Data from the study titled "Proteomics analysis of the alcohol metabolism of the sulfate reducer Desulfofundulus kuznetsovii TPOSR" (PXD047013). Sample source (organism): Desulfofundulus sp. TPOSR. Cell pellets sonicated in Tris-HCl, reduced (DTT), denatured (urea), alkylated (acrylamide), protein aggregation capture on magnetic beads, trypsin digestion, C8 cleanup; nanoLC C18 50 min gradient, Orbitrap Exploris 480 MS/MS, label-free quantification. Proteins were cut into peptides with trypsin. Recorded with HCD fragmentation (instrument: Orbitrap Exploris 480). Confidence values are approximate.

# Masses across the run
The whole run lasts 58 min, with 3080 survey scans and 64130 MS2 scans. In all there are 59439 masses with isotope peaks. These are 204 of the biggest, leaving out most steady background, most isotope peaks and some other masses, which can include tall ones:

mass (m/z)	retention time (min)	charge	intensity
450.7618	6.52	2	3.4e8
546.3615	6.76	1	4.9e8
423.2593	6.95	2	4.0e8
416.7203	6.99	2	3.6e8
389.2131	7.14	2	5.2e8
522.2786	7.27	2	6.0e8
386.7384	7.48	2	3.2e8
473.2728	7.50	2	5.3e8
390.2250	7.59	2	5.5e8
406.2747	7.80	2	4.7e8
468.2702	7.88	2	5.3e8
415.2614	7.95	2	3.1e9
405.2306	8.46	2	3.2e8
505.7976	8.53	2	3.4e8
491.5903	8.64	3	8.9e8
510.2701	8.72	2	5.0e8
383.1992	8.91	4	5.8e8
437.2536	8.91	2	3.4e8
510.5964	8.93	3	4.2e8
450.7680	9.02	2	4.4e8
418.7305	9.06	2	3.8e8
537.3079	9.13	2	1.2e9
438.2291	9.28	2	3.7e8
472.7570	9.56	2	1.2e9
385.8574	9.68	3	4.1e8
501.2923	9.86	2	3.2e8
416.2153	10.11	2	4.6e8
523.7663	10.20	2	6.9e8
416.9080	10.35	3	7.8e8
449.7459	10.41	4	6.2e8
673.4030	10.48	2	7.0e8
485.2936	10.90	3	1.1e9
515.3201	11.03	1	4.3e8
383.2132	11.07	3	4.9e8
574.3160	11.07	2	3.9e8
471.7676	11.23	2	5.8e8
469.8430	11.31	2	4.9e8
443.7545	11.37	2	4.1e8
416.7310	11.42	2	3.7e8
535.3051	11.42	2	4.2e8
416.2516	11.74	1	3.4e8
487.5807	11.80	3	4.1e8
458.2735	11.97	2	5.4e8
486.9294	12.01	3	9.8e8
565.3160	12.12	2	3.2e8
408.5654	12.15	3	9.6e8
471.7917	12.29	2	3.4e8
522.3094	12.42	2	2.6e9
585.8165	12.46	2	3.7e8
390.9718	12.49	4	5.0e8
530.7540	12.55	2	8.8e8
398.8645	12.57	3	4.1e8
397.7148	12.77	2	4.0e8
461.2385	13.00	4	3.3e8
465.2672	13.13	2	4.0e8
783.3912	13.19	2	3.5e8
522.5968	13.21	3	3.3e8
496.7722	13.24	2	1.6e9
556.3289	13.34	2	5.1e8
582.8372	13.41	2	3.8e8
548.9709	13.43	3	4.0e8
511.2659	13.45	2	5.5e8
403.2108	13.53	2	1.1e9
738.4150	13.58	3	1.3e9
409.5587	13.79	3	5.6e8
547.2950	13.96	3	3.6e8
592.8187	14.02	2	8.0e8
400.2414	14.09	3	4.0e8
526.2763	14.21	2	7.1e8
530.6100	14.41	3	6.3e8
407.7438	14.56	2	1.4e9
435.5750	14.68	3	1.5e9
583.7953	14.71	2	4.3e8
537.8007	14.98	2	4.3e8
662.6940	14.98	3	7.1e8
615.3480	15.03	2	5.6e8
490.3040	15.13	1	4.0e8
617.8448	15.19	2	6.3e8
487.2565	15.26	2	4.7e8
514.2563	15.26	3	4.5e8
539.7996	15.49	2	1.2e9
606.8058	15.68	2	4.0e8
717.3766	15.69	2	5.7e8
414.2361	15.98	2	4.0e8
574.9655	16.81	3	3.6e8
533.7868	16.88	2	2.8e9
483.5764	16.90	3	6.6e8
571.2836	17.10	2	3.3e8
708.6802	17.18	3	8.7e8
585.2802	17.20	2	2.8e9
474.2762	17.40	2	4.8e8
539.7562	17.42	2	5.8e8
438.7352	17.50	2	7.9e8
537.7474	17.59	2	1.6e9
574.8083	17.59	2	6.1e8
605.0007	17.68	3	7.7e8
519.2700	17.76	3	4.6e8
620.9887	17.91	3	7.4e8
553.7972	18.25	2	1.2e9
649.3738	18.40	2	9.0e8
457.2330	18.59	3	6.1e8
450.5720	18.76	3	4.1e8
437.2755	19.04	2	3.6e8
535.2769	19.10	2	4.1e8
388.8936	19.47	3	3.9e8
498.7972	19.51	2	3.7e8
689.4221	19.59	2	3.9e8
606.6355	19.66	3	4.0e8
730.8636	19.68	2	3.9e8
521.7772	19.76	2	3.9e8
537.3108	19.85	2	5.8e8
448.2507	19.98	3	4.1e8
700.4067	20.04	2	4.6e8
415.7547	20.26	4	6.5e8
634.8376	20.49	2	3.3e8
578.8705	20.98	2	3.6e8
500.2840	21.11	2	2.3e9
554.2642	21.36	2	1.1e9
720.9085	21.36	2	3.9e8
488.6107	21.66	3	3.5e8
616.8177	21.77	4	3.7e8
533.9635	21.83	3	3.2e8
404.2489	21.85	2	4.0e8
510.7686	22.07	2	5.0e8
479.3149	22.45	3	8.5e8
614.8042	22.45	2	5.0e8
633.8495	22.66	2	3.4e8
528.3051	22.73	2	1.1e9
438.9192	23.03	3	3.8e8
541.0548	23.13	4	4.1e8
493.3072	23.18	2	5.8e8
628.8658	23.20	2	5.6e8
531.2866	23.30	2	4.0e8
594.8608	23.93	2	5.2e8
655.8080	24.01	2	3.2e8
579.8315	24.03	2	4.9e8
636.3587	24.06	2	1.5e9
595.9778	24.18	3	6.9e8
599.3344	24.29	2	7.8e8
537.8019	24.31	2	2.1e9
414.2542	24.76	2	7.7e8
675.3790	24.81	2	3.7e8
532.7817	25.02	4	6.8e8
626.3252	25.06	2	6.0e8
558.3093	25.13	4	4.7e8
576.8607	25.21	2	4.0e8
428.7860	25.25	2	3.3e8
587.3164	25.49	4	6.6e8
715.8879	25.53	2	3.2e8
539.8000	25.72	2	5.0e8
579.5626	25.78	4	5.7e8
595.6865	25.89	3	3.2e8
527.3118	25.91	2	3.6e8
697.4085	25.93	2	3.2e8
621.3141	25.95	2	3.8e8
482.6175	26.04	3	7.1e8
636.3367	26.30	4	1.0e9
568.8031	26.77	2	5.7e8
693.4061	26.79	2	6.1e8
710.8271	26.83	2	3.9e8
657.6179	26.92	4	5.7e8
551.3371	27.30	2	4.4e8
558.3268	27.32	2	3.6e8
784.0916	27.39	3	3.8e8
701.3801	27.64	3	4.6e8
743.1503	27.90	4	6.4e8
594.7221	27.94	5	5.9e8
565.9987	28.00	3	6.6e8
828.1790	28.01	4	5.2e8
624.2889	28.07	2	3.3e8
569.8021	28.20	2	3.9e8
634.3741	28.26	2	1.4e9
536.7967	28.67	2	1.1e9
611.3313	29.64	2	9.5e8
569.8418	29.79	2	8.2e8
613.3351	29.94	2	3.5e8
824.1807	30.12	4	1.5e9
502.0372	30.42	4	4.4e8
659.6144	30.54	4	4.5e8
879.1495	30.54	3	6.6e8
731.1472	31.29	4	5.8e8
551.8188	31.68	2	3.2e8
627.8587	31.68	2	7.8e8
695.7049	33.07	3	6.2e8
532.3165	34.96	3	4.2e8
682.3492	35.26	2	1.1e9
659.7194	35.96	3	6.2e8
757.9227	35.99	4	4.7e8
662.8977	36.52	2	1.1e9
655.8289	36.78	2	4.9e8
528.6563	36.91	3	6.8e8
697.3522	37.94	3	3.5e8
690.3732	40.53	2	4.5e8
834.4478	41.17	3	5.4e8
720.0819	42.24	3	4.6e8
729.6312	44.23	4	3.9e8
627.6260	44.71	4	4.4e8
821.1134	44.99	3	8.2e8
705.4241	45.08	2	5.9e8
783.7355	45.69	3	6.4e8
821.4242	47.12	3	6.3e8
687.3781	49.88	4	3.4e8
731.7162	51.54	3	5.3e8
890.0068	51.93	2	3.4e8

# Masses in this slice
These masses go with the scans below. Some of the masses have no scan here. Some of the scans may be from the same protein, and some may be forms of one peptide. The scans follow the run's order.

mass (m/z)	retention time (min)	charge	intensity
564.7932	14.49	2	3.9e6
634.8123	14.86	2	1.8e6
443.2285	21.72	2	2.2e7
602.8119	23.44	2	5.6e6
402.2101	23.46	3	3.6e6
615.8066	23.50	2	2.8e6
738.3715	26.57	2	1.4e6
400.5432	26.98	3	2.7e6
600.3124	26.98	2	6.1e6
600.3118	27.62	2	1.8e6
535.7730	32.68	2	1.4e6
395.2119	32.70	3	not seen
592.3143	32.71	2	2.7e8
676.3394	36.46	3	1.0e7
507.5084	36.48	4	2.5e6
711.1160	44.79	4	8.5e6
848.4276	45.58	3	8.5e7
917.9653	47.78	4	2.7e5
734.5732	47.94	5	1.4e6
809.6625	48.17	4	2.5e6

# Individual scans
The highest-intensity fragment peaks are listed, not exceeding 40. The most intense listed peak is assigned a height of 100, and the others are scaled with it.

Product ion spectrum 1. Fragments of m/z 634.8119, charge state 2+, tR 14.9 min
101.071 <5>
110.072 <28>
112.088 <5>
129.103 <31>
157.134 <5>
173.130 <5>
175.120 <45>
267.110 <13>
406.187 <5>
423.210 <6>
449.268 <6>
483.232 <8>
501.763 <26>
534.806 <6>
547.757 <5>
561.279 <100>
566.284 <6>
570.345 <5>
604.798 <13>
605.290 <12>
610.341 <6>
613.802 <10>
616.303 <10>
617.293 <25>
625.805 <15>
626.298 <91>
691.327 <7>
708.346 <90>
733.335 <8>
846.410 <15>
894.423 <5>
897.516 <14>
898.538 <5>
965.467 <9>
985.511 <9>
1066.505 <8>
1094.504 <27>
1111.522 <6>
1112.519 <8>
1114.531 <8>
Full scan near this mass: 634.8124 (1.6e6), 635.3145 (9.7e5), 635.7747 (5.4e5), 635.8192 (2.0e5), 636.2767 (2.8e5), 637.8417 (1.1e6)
First choice: HERLGDWAER - high
What each peak is:
561.279,y4
626.298,precursor-NH3++
708.346,b6
175.120,y1
110.072,immonium H
1094.504,b9
501.763,y8++
625.805,precursor-H2O++
846.410,y7
267.110,b2
965.467,b8
483.232,b8++
1114.531,y9-NH3
1066.505,a9
733.335,y6
691.327,b6-NH3
566.284,y9++
423.210,b3
894.423,b7
112.088,immonium R-NH3
547.757,b9++
406.187,b3-NH3

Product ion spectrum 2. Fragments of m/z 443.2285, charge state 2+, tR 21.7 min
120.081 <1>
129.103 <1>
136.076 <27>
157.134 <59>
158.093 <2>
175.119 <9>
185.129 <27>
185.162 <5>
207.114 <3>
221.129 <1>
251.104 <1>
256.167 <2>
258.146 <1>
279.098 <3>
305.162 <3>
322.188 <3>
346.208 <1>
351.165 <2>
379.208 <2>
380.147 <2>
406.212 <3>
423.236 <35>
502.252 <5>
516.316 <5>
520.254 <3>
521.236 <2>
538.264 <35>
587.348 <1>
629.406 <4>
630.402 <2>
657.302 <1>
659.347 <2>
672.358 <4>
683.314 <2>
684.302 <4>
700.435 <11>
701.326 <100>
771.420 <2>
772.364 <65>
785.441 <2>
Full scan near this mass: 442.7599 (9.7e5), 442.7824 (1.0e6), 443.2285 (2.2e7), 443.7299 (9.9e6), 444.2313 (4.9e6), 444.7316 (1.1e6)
First choice: LAYDTFR - high
What each peak is:
701.326,y5
772.364,y6
157.134,a2
538.264,y4
423.236,y3
185.129,b2
136.076,immonium Y
175.119,y1
684.302,y5-NH3
322.188,y2
305.162,y2-NH3
520.254,y4-H2O
406.212,y3-NH3
279.098,int(YD)
351.165,y5++
521.236,y4-NH3
683.314,y5-H2O
380.147,int(YDT)
158.093,y1-NH3
120.081,immonium F
251.104,int(YD-CO)

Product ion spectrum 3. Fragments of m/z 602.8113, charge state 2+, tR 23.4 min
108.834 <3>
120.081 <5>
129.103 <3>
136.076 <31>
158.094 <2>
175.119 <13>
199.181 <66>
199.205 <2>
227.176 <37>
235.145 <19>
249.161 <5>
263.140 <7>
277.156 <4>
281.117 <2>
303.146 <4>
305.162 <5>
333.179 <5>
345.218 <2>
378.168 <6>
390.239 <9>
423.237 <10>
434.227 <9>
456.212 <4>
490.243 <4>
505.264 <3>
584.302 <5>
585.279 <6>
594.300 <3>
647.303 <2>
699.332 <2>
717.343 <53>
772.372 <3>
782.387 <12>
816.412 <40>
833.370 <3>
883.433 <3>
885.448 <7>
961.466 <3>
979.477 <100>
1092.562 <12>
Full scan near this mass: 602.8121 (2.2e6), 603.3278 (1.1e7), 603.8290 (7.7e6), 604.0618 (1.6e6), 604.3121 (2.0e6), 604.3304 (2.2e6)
Relative to scan 2, this peptide measures about 319.17 Da heavier. The peaks in common include that scan's y1, y3 and y6.
First choice: YRLAYDTFR - high
What each peak is:
136.076,immonium Y
175.119,y1
782.387,b6
423.237,y3
434.227,y7-H2O++
885.448,y7
305.162,y2-NH3
120.081,immonium F
303.146,b2-NH3
883.433,b7
594.300,precursor-NH3++
772.372,y6
158.094,y1-NH3

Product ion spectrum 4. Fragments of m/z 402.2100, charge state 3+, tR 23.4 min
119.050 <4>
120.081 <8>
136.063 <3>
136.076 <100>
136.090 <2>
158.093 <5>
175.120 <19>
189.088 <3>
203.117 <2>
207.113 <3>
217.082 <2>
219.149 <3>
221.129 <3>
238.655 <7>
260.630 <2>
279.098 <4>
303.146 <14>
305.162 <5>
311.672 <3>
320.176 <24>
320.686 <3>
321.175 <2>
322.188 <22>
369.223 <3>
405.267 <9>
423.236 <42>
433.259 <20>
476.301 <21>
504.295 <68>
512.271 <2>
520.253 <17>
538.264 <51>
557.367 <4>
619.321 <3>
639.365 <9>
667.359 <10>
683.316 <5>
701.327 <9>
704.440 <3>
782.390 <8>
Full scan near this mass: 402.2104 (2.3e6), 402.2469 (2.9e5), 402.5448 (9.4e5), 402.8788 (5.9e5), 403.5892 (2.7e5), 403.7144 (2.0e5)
The same neutral mass as scan 3, in a different charge state and at about the same time. Recurring here: that scan's b6, y1 and y3.
First choice: YRLAYDTFR - high
What each peak is:
136.076,immonium Y
504.295,b4
538.264,y4
423.236,y3
320.176,b2
322.188,y2
476.301,a4
433.259,b3
175.120,y1
520.253,y4-H2O
303.146,b2-NH3
667.359,b5
639.365,a5
701.327,y5
405.267,a3
782.390,b6
120.081,immonium F
305.162,y2-NH3
683.316,y5-H2O
158.093,y1-NH3
279.098,int(YD)
189.088,int(DT-CO)
260.630,y4-H2O++
203.117,y3-H2O++
512.271,y8-H2O++
217.082,int(DT)

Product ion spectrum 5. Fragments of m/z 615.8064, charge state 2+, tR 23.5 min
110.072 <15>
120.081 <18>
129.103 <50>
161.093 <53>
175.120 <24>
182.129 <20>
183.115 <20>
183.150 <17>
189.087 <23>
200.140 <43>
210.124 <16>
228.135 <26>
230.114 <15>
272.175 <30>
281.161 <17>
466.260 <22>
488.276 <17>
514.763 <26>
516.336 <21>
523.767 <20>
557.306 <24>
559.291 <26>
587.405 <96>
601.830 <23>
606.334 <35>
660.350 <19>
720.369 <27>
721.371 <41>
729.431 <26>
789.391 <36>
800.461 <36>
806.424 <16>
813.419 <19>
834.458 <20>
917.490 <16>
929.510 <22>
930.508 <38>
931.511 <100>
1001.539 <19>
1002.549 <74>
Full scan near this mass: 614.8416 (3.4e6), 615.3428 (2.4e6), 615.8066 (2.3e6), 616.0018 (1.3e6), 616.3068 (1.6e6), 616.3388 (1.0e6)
First choice: TSTQFKFTEAA - low
What each peak is:
161.093,y2
189.087,b2
813.419,y7
120.081,immonium F

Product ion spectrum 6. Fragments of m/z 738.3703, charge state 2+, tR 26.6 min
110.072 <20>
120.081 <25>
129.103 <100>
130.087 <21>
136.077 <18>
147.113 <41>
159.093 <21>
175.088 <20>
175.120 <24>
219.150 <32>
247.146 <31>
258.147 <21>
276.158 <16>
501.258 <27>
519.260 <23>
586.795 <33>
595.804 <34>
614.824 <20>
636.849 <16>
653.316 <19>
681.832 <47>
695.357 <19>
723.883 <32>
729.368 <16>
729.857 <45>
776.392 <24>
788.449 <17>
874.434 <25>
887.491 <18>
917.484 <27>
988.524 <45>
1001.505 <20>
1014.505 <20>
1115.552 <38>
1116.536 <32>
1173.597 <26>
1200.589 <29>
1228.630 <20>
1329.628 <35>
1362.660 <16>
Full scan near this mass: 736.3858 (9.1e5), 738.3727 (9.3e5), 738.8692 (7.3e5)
First choice: LGDW(ox)AERIGWEK - fairly high
What each peak is:
129.103,y1-H2O
681.832,y11++
988.524,y8
729.857,precursor-NH3++
147.113,y1
1329.628,b11
595.804,y9++
586.795,y9-H2O++
1200.589,b10
917.484,y7
519.260,y4
130.087,y1-NH3
159.093,immonium W
258.147,a3
1014.505,b9
653.316,y10++
788.449,y6
276.158,y2
729.368,precursor-H2O++
1362.660,y11

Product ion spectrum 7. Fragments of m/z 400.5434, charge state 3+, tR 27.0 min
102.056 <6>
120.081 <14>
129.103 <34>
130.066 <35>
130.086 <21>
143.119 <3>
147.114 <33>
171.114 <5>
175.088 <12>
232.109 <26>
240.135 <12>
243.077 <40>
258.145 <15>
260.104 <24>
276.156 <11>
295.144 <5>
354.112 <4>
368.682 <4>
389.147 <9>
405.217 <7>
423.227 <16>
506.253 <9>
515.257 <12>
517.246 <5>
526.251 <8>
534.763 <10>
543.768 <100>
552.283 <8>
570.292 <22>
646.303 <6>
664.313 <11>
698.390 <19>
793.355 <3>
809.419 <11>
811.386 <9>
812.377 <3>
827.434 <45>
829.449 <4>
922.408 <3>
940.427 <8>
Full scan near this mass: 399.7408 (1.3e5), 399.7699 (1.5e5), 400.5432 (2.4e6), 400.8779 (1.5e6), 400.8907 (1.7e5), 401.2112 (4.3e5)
First choice: IGW(ox)EKFFEK - fairly high
What each peak is:
543.768,y8++
827.434,y6
129.103,y1-H2O
147.114,y1
232.109,int(GW(ox)-CO)
260.104,int(GW(ox))
570.292,y4
130.086,y1-NH3
698.390,y5
423.227,y3
258.145,y2-H2O
120.081,immonium F
515.257,y7++
809.419,y6-H2O
276.156,y2
534.763,y8-H2O++
506.253,y7-H2O++
389.147,int(GW(ox)E)
552.283,y4-H2O
405.217,y3-H2O
102.056,immonium E
171.114,b2
517.246,int(GW(ox)EK)
295.144,int(FF)
143.119,a2

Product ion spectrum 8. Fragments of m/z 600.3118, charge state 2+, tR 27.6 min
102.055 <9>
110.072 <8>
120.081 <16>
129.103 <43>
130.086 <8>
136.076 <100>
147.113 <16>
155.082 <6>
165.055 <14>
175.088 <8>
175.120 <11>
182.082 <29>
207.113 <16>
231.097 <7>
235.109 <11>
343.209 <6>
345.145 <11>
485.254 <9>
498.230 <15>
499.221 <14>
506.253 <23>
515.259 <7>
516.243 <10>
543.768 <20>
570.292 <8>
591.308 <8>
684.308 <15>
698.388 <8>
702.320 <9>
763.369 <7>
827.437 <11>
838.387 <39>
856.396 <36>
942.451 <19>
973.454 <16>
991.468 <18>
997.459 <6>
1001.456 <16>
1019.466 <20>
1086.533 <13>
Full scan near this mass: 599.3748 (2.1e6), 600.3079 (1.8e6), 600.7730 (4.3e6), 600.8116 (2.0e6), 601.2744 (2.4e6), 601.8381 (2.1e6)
The same neutral mass as scan 7, at another charge. The peaks in common include scan 7's y1, y4, y5, y6, y7++ and y8++.
First choice: IGW(ox)EKFFEK - fairly high
What each peak is:
129.103,y1-H2O
506.253,y7-H2O++
543.768,y8++
120.081,immonium F
147.113,y1
1086.533,y8
827.437,y6
102.055,immonium E
130.086,y1-NH3
570.292,y4
698.388,y5
591.308,precursor-H2O++
515.259,y7++

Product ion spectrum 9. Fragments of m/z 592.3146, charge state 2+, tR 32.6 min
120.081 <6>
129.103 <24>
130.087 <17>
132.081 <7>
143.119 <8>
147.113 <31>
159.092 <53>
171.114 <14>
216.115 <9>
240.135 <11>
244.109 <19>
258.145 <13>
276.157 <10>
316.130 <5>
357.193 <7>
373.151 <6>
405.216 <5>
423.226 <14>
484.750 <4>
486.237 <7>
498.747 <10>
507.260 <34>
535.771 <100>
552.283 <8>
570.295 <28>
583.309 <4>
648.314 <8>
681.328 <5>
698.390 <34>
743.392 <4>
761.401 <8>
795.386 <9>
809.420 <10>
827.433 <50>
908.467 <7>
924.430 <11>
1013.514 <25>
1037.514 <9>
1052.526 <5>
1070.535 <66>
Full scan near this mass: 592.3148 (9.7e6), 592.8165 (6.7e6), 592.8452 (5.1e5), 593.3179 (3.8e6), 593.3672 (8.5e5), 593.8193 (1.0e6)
Against scan 7, this peptide measures about 15.99 Da lighter. Shared peaks include that scan's b2, y1, y2, y3, y4, y5 and y6. Shifted by that mass, divided by the ion's charge: that scan's y7++ to 507.260, y8++ to 535.771.
First choice: IGWEKFFEK - high
What each peak is:
535.771,y8++
1070.535,y8
159.092,immonium W
827.433,y6
507.260,y7++
698.390,y5
147.113,y1
570.295,y4
1013.514,y7
129.103,y1-H2O
244.109,int(GW)
130.087,y1-NH3
423.226,y3
171.114,b2
258.145,y2-H2O
276.157,y2
498.747,y7-NH3++
809.420,y6-H2O
216.115,int(GW-CO)
1037.514,b8
143.119,a2
552.283,y4-H2O
761.401,b6
908.467,b7
357.193,b3
486.237,b4
373.151,int(GWE)
120.081,immonium F
1052.526,y8-H2O
316.130,int(WE)
405.216,y3-H2O
583.309,precursor-H2O++
743.392,b6-H2O

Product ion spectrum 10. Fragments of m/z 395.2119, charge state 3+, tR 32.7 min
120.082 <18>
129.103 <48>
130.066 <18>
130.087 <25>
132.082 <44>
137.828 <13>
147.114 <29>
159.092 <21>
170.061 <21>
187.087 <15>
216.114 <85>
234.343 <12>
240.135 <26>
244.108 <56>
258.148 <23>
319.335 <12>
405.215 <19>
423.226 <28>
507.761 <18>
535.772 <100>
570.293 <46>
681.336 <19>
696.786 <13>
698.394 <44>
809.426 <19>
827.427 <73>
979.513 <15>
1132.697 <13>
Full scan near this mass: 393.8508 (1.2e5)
The same neutral mass as scan 9, at another charge and at about the same time. Shared peaks include that scan's y1, y3, y4, y5, y6 and y8++.
First choice: IGWEKFFEK - high
What each peak is:
535.772,y8++
216.114,int(GW-CO)
827.427,y6
244.108,int(GW)
129.103,y1-H2O
570.293,y4
698.394,y5
147.114,y1
423.226,y3
130.087,y1-NH3
258.148,y2-H2O
159.092,immonium W
405.215,y3-H2O
809.426,y6-H2O
130.066,y2-NH3++
120.082,immonium F

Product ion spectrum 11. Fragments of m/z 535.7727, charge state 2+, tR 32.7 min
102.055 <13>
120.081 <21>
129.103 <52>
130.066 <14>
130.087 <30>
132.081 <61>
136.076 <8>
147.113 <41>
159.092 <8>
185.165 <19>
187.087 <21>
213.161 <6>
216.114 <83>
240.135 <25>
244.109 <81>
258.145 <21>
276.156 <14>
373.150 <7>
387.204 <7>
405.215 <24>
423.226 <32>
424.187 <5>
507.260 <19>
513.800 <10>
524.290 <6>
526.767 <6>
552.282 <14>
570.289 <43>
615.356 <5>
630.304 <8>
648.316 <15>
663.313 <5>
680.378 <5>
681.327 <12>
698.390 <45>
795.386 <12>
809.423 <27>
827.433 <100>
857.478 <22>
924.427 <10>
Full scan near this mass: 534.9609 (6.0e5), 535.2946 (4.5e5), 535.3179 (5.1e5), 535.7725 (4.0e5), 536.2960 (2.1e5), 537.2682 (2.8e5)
Against scan 10, this peptide measures about 113.08 Da lighter. Shared peaks include that scan's y1, y3, y4, y5 and y6.
First choice: GWEKFFEK - high
What each peak is:
827.433,y6
216.114,a2
244.109,b2
129.103,y1-H2O
698.390,y5
570.289,y4
147.113,y1
423.226,y3
130.087,y1-NH3
809.423,y6-H2O
405.215,y3-H2O
258.145,y2-H2O
120.081,immonium F
507.260,y7++
648.316,b5
552.282,y4-H2O
276.156,y2
102.055,immonium E
795.386,b6
924.427,b7
630.304,b5-H2O
159.092,immonium W
373.150,b3
526.767,precursor-H2O++
680.378,y5-H2O
424.187,int(FFE)

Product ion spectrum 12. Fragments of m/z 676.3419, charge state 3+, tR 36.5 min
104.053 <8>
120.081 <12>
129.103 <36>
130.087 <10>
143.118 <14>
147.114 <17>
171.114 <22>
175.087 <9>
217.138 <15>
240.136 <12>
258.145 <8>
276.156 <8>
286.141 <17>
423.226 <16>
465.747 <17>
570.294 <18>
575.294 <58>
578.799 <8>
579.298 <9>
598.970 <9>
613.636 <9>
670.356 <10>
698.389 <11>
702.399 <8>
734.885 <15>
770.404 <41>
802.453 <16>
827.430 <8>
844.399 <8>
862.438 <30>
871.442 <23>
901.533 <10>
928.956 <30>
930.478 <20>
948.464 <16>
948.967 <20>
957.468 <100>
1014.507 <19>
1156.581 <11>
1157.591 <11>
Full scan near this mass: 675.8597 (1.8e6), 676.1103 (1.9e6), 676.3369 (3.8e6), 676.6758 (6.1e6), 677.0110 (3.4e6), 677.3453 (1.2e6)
Compared with scan 6, the neutral mass is about 551.28 Da heavier. Recurring here: scan 6's b9, y1 and y2. Shifted by that mass, divided by the ion's charge: scan 6's y9++ to 871.442 (y13++ here), y10++ to 928.956 (y14++ here).
First choice: LGDW(ox)AERIGWEKFFEK - fairly high
What each peak is:
770.404,y12++
129.103,y1-H2O
862.438,y13-H2O++
928.956,y14++
871.442,y13++
171.114,b2
948.967,y15-H2O++ isotope
1014.507,b9
570.294,y4
286.141,b3
147.114,y1
423.226,y3
948.464,y15-H2O++
734.885,y11++
143.118,a2
120.081,immonium F
698.389,y5
130.087,y1-NH3
844.399,b7
276.156,y2
258.145,a3
827.430,y6

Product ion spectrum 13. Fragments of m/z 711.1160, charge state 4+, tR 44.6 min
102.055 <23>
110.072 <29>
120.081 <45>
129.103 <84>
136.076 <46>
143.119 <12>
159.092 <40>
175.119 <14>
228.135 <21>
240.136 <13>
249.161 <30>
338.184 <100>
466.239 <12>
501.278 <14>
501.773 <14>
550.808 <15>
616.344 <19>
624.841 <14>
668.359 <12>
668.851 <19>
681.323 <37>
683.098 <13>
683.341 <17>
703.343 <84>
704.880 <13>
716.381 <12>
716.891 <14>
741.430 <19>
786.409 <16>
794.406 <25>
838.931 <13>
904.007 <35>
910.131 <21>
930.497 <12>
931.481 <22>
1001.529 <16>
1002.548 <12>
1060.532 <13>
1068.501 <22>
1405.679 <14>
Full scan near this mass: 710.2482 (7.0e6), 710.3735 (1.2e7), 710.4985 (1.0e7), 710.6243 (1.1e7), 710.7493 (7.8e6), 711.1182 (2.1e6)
First choice: IGWEKFFEKTGIPFTEHLIDDYR - fairly high
What each peak is:
338.184,y2
703.343,y11++
136.076,immonium Y
120.081,immonium F
159.092,immonium W
681.323,y5
110.072,immonium H
794.406,y6
102.055,immonium E
910.131,y22+++
683.341,b17+++
175.119,y1
1405.679,y11
838.931,y14++
466.239,y7++
143.119,a2

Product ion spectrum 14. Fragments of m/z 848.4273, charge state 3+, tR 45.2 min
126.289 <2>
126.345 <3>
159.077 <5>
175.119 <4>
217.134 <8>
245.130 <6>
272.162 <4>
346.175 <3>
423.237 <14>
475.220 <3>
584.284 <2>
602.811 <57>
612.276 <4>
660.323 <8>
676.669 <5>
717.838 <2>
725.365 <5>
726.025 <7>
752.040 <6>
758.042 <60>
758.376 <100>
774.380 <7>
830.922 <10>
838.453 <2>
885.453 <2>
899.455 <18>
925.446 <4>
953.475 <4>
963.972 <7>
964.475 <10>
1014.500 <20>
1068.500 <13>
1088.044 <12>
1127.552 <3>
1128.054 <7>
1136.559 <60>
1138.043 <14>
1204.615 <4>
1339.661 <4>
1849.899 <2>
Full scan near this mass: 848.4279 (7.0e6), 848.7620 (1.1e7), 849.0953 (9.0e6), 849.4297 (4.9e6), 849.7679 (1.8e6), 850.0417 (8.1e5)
Compared with scan 3, the neutral mass is about 1338.65 Da heavier. Recurring here: that scan's y1, y3 and y7.
First choice: TGIPFTEHLIDDYRLAYDTFR - high
What each peak is:
758.376,y18+++ isotope
1136.559,y18++
758.042,y18+++
602.811,y9++
1014.500,y16++
899.455,y14++
423.237,y3
964.475,y15++ isotope
830.922,y13++
660.323,y10++
217.134,int(PF-CO)
963.972,y15++
1128.054,y18-NH3++
774.380,y12++
245.130,int(PF)
159.077,b2
725.365,int(PFTEHL)
272.162,b3
1204.615,y9
175.119,y1
612.276,int(PFTEH)
1339.661,b12
475.220,int(PFTE)
346.175,int(PFT)
1127.552,y18-H2O++
885.453,y7
717.838,y11++

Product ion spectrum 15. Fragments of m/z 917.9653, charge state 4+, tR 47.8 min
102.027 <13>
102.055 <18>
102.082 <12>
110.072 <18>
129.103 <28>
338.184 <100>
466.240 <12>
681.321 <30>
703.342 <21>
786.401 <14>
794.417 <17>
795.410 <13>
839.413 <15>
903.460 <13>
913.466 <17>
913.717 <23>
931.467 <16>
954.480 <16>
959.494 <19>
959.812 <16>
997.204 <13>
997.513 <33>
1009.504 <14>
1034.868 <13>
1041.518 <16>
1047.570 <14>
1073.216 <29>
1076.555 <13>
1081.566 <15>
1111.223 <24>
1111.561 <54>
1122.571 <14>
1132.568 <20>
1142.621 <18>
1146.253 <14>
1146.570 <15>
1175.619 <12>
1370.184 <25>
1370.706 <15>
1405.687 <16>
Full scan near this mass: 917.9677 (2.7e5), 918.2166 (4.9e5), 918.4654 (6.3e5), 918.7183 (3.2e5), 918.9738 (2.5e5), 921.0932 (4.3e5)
Against scan 13, the neutral mass is about 827.40 Da heavier. Recurring here: that scan's y2, y5, y6, y7++, y11 and y11++.
First choice: LGDWAERIGWEKFFEKTGIPFTEHLIDDYR - low
What each peak is:
338.184,y2
1111.561,b28+++ isotope
681.321,y5
1111.223,b28+++
913.717,precursor-NH3++++
703.342,y11++
1132.568,b19++
102.055,immonium E
110.072,immonium H
794.417,y6
913.466,b23+++
1405.687,y11
931.467,y7
786.401,b13-NH3++
466.240,y7++

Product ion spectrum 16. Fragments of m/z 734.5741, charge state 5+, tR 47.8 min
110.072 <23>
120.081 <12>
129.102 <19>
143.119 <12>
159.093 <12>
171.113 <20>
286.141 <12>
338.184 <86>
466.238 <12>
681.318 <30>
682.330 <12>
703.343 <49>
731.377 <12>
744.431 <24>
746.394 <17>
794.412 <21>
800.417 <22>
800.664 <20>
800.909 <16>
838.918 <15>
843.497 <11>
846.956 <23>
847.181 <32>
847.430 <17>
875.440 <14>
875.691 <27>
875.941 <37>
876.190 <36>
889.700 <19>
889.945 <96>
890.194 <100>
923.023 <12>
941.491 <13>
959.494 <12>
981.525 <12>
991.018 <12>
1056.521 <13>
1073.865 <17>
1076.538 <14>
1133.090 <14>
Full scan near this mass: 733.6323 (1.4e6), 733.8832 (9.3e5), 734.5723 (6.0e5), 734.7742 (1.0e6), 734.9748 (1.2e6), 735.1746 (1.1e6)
Relative to scan 13, the neutral mass is about 827.40 Da heavier. Recurring here: scan 13's y2, y5, y6, y7++, y11++ and y14++.
First choice: LGDWAERIGWEKFFEKTGIPFTEHLIDDYR - fairly high
What each peak is:
338.184,y2
703.343,y11++
681.318,y5
110.072,immonium H
794.412,y6
171.113,b2
838.918,y14++
941.491,b8
159.093,immonium W
286.141,b3
466.238,y7++
143.119,a2
120.081,immonium F

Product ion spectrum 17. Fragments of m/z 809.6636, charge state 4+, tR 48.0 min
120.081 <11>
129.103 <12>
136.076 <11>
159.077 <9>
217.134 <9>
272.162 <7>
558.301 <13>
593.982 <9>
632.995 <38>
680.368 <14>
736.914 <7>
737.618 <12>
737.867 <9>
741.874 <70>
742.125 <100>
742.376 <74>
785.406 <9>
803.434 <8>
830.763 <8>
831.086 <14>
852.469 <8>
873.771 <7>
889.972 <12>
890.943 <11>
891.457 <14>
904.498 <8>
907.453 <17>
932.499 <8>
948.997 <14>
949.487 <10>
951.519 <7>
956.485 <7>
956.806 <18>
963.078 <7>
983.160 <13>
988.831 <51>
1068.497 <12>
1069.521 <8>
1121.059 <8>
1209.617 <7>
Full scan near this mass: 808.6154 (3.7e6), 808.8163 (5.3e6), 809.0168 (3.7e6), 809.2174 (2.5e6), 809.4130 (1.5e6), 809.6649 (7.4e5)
Compared with scan 14, this peptide measures about 692.37 Da heavier. Shared peaks include that scan's b2 and b3. Moved by the same mass, divided by the ion's charge: that scan's y9++ to 948.997 (y15++ here), y18+++ to 988.831 (y24+++ here).
First choice: TGIPFTEHLIDDYRLAYDTFRTSTQFK - fairly high
What each peak is:
742.125,y24++++ isotope
742.376,y24++++ 2nd isotope
741.874,y24++++
988.831,y24+++
632.995,y15+++
907.453,y22+++
948.997,y15++
558.301,y9++
129.103,y1-H2O
120.081,immonium F
136.076,immonium Y
159.077,b2
830.763,y20+++
873.771,y21+++
956.485,y23+++
272.162,b3

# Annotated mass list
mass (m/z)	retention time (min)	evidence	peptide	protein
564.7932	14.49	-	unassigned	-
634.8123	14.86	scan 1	HERLGDWAER	Dissimilatory sulfite reductase beta subunit (A0A1M6DA33)
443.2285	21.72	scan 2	LAYDTFR	Dissimilatory sulfite reductase beta subunit (A0A1M6DA33)
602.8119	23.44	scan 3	YRLAYDTFR	Dissimilatory sulfite reductase beta subunit (A0A1M6DA33)
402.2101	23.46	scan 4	YRLAYDTFR	Dissimilatory sulfite reductase beta subunit (A0A1M6DA33)
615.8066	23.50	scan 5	TSTQFKFTEAA (uncertain)	Dissimilatory sulfite reductase beta subunit (A0A1M6DA33), if the peptide is right
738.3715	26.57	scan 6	LGDW(ox)AERIGWEK	Dissimilatory sulfite reductase beta subunit (A0A1M6DA33)
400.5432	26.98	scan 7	IGW(ox)EKFFEK	Dissimilatory sulfite reductase beta subunit (A0A1M6DA33)
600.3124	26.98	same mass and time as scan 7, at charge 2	IGW(ox)EKFFEK	Dissimilatory sulfite reductase beta subunit (A0A1M6DA33)
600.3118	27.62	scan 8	IGW(ox)EKFFEK	Dissimilatory sulfite reductase beta subunit (A0A1M6DA33)
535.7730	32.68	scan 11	GWEKFFEK	Dissimilatory sulfite reductase beta subunit (A0A1M6DA33)
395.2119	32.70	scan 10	IGWEKFFEK	Dissimilatory sulfite reductase beta subunit (A0A1M6DA33)
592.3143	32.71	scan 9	IGWEKFFEK	Dissimilatory sulfite reductase beta subunit (A0A1M6DA33)
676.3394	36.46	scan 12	LGDW(ox)AERIGWEKFFEK	Dissimilatory sulfite reductase beta subunit (A0A1M6DA33)
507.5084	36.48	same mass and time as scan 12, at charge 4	LGDW(ox)AERIGWEKFFEK	Dissimilatory sulfite reductase beta subunit (A0A1M6DA33)
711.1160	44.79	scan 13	IGWEKFFEKTGIPFTEHLIDDYR	Dissimilatory sulfite reductase beta subunit (A0A1M6DA33)
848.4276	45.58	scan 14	TGIPFTEHLIDDYRLAYDTFR	Dissimilatory sulfite reductase beta subunit (A0A1M6DA33)
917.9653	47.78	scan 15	LGDWAERIGWEKFFEKTGIPFTEHLIDDYR (uncertain)	Dissimilatory sulfite reductase beta subunit (A0A1M6DA33), if the peptide is right
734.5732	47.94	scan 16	LGDWAERIGWEKFFEKTGIPFTEHLIDDYR	Dissimilatory sulfite reductase beta subunit (A0A1M6DA33)
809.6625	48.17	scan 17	TGIPFTEHLIDDYRLAYDTFRTSTQFK	Dissimilatory sulfite reductase beta subunit (A0A1M6DA33)

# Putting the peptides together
- Scans 1, 2, 3, 4, 6, 7, 8, 9, 10, 11, 12, 13, 14, 16 and 17: 11 peptides of Dissimilatory sulfite reductase beta subunit (SAMN02745219_00873, A0A1M6DA33, Desulfofundulus thermosubterraneus). These scans cover residues 334-379 of its 395 residues. Scans 5 and 15 may belong here too.